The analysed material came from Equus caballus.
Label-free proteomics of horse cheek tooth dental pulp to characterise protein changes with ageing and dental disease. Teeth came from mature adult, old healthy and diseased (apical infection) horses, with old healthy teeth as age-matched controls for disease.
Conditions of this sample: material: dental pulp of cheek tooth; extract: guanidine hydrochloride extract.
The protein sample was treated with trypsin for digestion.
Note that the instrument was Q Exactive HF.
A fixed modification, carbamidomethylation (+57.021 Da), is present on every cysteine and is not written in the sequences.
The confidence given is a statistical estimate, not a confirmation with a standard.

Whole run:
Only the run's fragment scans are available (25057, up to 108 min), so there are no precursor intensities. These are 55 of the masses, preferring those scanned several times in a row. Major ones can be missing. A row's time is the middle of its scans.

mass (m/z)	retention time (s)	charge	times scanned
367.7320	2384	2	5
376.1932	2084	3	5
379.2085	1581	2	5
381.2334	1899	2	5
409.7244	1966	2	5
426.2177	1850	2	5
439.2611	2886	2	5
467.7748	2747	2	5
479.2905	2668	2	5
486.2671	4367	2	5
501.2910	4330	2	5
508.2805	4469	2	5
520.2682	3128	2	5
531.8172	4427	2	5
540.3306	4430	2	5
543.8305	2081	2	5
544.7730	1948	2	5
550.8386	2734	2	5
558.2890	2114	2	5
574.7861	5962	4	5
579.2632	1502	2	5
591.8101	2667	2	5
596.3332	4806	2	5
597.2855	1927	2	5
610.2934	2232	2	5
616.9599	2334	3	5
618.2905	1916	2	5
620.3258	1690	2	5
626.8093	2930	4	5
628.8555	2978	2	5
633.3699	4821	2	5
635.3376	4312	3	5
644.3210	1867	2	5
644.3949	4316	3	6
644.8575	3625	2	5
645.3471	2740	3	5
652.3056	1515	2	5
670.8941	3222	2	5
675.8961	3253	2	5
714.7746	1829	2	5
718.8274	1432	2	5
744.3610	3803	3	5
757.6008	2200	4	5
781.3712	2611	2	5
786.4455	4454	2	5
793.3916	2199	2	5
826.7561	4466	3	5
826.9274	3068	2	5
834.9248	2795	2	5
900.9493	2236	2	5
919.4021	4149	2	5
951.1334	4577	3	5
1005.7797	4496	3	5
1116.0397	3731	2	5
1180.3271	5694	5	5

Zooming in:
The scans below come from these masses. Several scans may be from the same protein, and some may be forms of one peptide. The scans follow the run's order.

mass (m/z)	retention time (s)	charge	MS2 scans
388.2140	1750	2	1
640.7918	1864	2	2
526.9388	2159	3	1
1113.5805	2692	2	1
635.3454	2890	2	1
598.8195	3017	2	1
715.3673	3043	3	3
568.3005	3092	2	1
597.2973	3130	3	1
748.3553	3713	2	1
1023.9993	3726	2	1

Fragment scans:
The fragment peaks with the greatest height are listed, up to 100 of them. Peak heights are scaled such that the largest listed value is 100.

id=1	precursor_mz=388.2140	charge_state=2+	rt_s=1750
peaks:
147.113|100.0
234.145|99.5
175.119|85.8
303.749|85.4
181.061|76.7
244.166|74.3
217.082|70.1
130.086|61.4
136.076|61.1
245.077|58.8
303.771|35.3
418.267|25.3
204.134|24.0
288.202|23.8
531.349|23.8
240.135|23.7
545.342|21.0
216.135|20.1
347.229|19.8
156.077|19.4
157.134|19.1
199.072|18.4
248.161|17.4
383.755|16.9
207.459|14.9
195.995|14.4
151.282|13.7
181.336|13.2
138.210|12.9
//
Interpretation: DELAISK (98%)
From: B-cell receptor-associated protein (BCAP31, A0A3Q2HD05)
Assigned peaks:
130.086  y1-17
147.113  y1
216.135  y2-18
217.082  a2
234.145  y2
245.077  b2
347.229  y3
418.267  y4
531.349  y5

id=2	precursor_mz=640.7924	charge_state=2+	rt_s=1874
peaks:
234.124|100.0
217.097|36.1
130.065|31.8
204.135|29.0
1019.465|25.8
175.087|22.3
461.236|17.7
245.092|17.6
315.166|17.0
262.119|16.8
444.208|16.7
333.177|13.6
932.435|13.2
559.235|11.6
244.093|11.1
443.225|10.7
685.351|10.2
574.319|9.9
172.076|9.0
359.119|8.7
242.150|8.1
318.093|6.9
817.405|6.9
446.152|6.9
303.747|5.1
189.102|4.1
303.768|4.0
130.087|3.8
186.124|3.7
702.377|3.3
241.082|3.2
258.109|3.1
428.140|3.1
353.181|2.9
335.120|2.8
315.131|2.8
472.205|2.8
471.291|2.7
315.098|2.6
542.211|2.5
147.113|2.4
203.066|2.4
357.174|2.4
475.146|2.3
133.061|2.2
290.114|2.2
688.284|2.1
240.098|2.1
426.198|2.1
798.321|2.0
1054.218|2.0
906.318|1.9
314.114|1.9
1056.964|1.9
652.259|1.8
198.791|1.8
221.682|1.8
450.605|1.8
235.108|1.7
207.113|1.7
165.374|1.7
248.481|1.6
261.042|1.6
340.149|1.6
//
Interpretation: NFSDDQLQEGK (99%)
From: Transgelin (TAGLN2, F6QXN5)
Assigned peaks:
130.087  y1-17
147.113  y1
186.124  y2-18
203.066  internal SD
204.135  y2
207.113  internal FS-28
217.097  internal FS-18
234.124  a2
235.108  internal FS
240.098  internal QE-18
242.150  internal QL
244.093  internal DQ
245.092  b2-17
258.109  internal QE
262.119  b2
315.131  internal QEG
315.166  y3-18
318.093  internal SDD
333.177  y3
359.119  internal DDQ
443.225  y4-18
444.208  y4-17
446.152  internal SDDQ
461.236  y4
472.205  internal DDQL
574.319  y5
685.351  y6-17
702.377  y6
817.405  y7
932.435  y8
1019.465  y9

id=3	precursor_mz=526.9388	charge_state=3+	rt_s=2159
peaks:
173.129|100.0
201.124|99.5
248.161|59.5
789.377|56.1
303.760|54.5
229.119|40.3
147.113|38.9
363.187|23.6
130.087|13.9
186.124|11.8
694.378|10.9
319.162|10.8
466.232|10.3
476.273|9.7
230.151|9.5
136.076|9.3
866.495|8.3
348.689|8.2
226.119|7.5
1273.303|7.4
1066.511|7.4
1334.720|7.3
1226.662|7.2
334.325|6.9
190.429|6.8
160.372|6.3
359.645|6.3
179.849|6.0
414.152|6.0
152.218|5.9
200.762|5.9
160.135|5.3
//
Interpretation: VEVGKDQEFAIDTK (99%)
From: Filamin B (FLNB, A0A5F5PVA4)
Assigned peaks:
130.087  y1-17
147.113  y1
186.124  internal GK
201.124  a2
229.119  b2
230.151  y2-18
248.161  y2
363.187  y3
476.273  y4
694.378  y6
1066.511  y9

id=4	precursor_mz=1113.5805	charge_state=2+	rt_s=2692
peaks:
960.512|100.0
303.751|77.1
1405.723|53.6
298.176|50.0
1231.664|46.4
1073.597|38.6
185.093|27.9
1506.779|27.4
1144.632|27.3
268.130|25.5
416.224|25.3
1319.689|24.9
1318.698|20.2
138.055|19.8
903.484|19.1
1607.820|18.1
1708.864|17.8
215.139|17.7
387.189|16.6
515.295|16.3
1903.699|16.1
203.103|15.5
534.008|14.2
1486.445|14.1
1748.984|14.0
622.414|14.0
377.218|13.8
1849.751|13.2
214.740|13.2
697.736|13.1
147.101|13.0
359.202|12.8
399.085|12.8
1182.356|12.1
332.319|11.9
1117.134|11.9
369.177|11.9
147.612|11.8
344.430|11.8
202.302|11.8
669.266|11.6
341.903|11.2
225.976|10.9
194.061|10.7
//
Interpretation: TTITTTTTSSSALGSSTIVGSPR (99%)
From: Myeloid associated differentiation marker (MYADM, F7D6J0)
Assigned peaks:
185.093  b2-18
203.103  b2
215.139  internal TI
298.176  b3-18
359.202  y3
416.224  y4
515.295  y5
903.484  y9
960.512  y10
1073.597  y11
1144.632  y12
1231.664  y13
1318.698  y14
1405.723  y15
1506.779  y16
1607.820  y17
1708.864  y18

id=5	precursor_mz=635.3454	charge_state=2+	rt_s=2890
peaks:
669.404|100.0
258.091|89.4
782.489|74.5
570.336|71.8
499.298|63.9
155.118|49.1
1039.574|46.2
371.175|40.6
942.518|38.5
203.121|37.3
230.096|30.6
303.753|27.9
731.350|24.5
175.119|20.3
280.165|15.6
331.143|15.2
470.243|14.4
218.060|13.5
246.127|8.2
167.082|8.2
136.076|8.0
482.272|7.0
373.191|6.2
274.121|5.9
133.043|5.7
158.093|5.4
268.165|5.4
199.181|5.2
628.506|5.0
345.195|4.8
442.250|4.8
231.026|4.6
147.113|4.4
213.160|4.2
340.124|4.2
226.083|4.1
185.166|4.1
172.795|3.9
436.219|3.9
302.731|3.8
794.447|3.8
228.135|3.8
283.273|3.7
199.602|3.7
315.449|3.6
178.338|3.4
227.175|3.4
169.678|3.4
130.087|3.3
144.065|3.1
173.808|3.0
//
Interpretation: VMPCLVAPVAGR (99%)
From: Filamin B (FLNB, A0A5F5PVA4)
Assigned peaks:
133.043  Imm-C(cam)
158.093  y1-17
175.119  y1
185.166  internal LV-28
203.121  a2
213.160  internal LV
228.135  internal VAG
230.096  internal PC-28
246.127  internal CL-28
258.091  internal PC
268.165  internal VAP
274.121  internal CL
371.175  internal PCL
373.191  internal CLV
470.243  internal PCLV
482.272  y5-17
499.298  y5
570.336  y6
669.404  y7
782.489  y8
942.518  y9
1039.574  y10

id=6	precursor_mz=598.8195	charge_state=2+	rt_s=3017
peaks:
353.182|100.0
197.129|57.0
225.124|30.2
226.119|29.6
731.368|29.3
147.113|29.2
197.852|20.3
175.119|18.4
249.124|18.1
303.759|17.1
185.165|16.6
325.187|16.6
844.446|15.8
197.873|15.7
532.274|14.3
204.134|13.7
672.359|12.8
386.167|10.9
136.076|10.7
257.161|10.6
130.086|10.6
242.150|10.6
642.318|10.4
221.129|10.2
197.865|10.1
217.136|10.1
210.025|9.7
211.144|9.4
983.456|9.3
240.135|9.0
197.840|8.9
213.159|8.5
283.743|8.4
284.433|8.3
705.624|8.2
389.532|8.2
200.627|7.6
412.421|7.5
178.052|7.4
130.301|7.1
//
Interpretation: [Gln->pyro-Glu]-QLQLAQDAAQK (99%)
From: Plectin (PLEC, A0A5F5PQE5)
Assigned peaks:
130.086  y1-17
147.113  y1
197.129  a2
225.124  b2
242.150  internal LQ
257.161  y2-18
325.187  a3
353.182  b3
386.167  internal AQDA
532.274  y5
642.318  y6-18
731.368  y7
844.446  y8

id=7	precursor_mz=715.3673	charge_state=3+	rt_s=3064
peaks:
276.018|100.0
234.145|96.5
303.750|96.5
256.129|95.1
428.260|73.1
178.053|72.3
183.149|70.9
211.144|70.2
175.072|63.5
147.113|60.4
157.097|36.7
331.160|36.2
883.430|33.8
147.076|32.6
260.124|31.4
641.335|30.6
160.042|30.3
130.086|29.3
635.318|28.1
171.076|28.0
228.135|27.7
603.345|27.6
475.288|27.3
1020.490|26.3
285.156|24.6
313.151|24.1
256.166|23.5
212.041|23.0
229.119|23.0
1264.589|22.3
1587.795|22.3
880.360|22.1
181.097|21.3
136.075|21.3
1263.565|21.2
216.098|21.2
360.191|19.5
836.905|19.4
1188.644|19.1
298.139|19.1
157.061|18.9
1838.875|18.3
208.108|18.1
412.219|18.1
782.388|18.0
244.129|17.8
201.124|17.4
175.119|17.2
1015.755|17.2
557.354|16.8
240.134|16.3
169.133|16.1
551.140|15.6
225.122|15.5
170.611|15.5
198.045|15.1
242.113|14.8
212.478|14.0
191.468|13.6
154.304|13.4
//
Interpretation: SSVGVQPILNEHTFCAGLSK (99%)
From: Haptoglobin (LOC100067869, F6XWM5)
Assigned peaks:
130.086  y1-17
147.076  a2
147.113  y1
157.061  b2-18
175.072  b2
234.145  y2
244.129  internal SVG
256.129  b3-18
256.166  internal VGV
285.156  internal GVQ
313.151  b4-18
331.160  b4
412.219  b5-18
475.288  y5
635.318  y6
782.388  y7
883.430  y8
1020.490  y9
1263.565  y11

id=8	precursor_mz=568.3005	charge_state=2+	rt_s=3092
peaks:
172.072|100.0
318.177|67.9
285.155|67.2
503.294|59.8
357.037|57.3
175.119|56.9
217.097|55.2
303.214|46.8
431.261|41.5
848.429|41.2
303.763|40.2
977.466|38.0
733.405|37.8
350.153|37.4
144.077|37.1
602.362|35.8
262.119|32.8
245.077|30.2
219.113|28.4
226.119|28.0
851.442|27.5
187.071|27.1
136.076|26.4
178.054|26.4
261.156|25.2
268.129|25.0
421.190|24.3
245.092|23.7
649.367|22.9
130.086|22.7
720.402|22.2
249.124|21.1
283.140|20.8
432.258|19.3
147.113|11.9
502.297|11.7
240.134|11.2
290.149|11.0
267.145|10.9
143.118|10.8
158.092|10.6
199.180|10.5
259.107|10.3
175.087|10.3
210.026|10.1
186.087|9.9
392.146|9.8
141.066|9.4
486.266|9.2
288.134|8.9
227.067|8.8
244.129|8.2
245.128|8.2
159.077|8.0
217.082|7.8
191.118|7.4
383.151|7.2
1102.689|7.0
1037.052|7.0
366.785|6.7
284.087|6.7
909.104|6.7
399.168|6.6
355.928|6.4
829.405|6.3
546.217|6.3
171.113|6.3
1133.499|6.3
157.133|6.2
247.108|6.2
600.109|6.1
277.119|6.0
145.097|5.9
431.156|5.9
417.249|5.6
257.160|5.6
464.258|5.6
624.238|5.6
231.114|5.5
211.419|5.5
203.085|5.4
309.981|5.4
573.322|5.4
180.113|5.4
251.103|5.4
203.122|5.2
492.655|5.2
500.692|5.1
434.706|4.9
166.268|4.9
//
Interpretation: NGIMAFAIGNK (99%)
From: Collagen alpha-3(VI) chain (COL6A3, A0A5F5PTP6)
Assigned peaks:
130.086  y1-17
144.077  a2
147.113  y1
172.072  b2
244.129  y2-17
257.160  a3
261.156  y2
267.145  b3-18
268.129  b3-17
285.155  b3
290.149  internal AFA
318.177  y3
350.153  internal MAF
399.168  b4-17
421.190  internal MAFA
431.261  y4
502.297  y5
649.367  y6
720.402  y7
851.442  y8
Another precursor seems to contribute: FNADEFEDMVAEKR/3 at m/z 567.59, with y1 175.119, b2 262.119, y2 303.214, y3 432.258, y4 503.294, y5 602.362, y6 733.405, y7 848.429, y8 977.466

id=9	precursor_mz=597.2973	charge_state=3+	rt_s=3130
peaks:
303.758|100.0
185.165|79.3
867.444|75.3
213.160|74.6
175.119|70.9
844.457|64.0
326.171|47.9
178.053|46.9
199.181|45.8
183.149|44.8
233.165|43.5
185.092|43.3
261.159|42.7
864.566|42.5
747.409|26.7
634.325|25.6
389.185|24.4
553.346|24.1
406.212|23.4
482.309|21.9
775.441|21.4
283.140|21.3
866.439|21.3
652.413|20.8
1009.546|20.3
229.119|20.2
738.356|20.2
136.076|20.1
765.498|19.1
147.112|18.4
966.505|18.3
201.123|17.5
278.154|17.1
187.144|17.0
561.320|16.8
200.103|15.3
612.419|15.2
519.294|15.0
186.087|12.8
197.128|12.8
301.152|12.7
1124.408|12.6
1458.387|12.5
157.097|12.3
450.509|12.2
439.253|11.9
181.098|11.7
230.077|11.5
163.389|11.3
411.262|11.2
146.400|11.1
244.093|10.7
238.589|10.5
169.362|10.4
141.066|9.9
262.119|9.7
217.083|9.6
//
Interpretation: IFAQDGEGQPIDIQMK (99%)
From: Filamin B (FLNB, A0A5F5PVA4)
Assigned peaks:
147.112  y1
233.165  a2
261.159  b2
278.154  y2
389.185  y3-17
406.212  y3
519.294  y4
634.325  y5
747.409  y6
844.457  y7
Another precursor seems to contribute: GDGVVLVAPPLR/2 at m/z 596.86, with y1 175.119, b3 230.077, y4 482.309, y5 553.346, y6 652.413, y7 765.498, y8 864.566

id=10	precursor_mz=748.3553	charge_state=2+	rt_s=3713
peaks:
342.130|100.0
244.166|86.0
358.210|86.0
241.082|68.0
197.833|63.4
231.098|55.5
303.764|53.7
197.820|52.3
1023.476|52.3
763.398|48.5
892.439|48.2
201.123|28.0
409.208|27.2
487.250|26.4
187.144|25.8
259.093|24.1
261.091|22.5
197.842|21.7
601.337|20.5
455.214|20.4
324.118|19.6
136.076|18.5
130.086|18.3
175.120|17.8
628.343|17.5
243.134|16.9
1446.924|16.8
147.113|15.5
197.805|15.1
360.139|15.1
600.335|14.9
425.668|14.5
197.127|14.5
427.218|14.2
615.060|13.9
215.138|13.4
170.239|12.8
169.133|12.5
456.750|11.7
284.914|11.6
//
Interpretation: EETLMEYLENPK (99%)
From: Cytochrome c (CYCS, P00004)
Assigned peaks:
130.086  y1-17
136.076  Imm-Y
147.113  y1
187.144  internal TL-28
197.127  internal TL-18
215.138  internal TL
231.098  a2
241.082  b2-18
243.134  internal LE
244.166  y2
259.093  b2
261.091  internal ME
342.130  b3-18
358.210  y3
360.139  b3
455.214  b4-18
487.250  y4
600.335  y5
763.398  y6
892.439  y7
1023.476  y8

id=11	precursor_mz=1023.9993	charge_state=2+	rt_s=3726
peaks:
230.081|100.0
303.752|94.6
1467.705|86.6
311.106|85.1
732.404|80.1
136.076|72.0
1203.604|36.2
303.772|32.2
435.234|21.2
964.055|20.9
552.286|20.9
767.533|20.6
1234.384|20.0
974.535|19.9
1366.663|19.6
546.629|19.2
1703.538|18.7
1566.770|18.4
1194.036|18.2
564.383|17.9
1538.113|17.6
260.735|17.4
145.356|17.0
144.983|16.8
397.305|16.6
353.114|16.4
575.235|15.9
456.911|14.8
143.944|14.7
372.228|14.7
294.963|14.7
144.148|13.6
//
Interpretation: YM[Oxidation]IGVTYGGDEIPLSPYR (90%)
From: Filamin B (FLNB, A0A5F5PVA4)
Assigned peaks:
136.076  Imm-Y
311.106  b2
435.234  y3
732.404  y6
974.535  y8
1203.604  y11
1366.663  y12
1467.705  y13
1566.770  y14

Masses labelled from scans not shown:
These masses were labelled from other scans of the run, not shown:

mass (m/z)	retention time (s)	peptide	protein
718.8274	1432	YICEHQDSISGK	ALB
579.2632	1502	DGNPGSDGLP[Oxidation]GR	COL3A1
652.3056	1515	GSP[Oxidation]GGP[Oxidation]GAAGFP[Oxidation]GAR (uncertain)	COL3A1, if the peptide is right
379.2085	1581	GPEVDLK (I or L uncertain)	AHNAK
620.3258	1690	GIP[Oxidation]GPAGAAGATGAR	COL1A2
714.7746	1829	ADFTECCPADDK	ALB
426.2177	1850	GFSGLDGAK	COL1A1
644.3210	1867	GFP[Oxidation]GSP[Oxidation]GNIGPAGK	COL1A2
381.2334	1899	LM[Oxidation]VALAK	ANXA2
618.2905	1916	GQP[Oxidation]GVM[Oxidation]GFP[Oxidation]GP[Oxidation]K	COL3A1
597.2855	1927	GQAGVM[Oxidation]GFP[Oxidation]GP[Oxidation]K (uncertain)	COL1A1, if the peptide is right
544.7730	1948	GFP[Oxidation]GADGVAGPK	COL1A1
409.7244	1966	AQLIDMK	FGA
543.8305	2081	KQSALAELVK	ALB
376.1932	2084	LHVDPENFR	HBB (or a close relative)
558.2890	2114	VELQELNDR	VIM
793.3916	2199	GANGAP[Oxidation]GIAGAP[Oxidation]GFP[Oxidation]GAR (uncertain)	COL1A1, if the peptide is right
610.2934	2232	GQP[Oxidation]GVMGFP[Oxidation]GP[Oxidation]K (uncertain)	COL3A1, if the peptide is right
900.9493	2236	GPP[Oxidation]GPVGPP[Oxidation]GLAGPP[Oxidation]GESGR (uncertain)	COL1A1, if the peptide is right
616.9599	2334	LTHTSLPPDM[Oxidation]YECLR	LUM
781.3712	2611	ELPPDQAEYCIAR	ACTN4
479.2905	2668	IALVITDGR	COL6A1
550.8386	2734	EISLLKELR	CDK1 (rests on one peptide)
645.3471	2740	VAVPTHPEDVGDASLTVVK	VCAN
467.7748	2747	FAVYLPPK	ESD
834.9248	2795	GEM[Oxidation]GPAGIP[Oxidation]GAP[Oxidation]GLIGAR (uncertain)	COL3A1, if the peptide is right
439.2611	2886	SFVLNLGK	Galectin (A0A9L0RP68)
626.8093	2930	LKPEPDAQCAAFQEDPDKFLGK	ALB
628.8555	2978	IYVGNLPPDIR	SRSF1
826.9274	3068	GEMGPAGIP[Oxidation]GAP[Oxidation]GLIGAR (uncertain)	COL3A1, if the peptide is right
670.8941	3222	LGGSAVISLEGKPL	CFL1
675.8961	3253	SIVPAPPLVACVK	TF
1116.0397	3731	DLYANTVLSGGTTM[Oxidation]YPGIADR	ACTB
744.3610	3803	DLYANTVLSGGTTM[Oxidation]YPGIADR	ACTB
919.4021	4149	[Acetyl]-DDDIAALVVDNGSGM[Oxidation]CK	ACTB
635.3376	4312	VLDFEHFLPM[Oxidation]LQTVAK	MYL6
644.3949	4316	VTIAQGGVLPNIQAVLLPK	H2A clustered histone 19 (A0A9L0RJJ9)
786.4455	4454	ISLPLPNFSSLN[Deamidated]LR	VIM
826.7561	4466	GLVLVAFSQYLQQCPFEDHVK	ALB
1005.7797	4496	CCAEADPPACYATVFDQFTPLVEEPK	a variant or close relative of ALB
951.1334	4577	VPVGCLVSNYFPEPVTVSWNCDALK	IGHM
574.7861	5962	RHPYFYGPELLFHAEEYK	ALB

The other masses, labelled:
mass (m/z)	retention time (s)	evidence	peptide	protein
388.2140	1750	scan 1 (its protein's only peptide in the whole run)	DELAISK	BCAP31 (rests on one peptide)
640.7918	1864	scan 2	NFSDDQLQEGK	TAGLN2
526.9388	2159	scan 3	VEVGKDQEFAIDTK	FLNB
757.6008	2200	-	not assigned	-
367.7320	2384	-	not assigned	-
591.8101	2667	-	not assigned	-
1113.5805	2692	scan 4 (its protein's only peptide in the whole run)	TTITTTTTSSSALGSSTIVGSPR	MYADM (rests on one peptide)
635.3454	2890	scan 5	VMPCLVAPVAGR	FLNB
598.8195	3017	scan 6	[Gln->pyro-Glu]-QLQLAQDAAQK	PLEC
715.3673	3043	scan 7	SSVGVQPILNEHTFCAGLSK	Haptoglobin (F6XWM5)
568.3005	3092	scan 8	NGIMAFAIGNK	COL6A3
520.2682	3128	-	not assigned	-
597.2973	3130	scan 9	IFAQDGEGQPIDIQMK	FLNB
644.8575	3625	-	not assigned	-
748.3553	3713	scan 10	EETLMEYLENPK	CYCS
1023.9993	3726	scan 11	YM[Oxidation]IGVTYGGDEIPLSPYR	FLNB
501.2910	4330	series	probably a PEG-type polymer or detergent, in a series 44.026 Da apart in neutral mass	-
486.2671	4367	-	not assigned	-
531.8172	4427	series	probably a PEG-type polymer or detergent, in a series 44.026 Da apart in neutral mass	-
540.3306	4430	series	probably a PEG-type polymer or detergent, in a series 44.026 Da apart in neutral mass	-
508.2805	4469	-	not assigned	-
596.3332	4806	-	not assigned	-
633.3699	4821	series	probably a PEG-type polymer or detergent, in a series 44.026 Da apart in neutral mass	-
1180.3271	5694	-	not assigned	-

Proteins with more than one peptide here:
- Scans 3, 5, 9 and 11: 4 peptides of Filamin B (FLNB, A0A5F5PVA4). These scans cover residues 682-697, 956-969, 988-999 and 1619-1636 of its 2633 residues.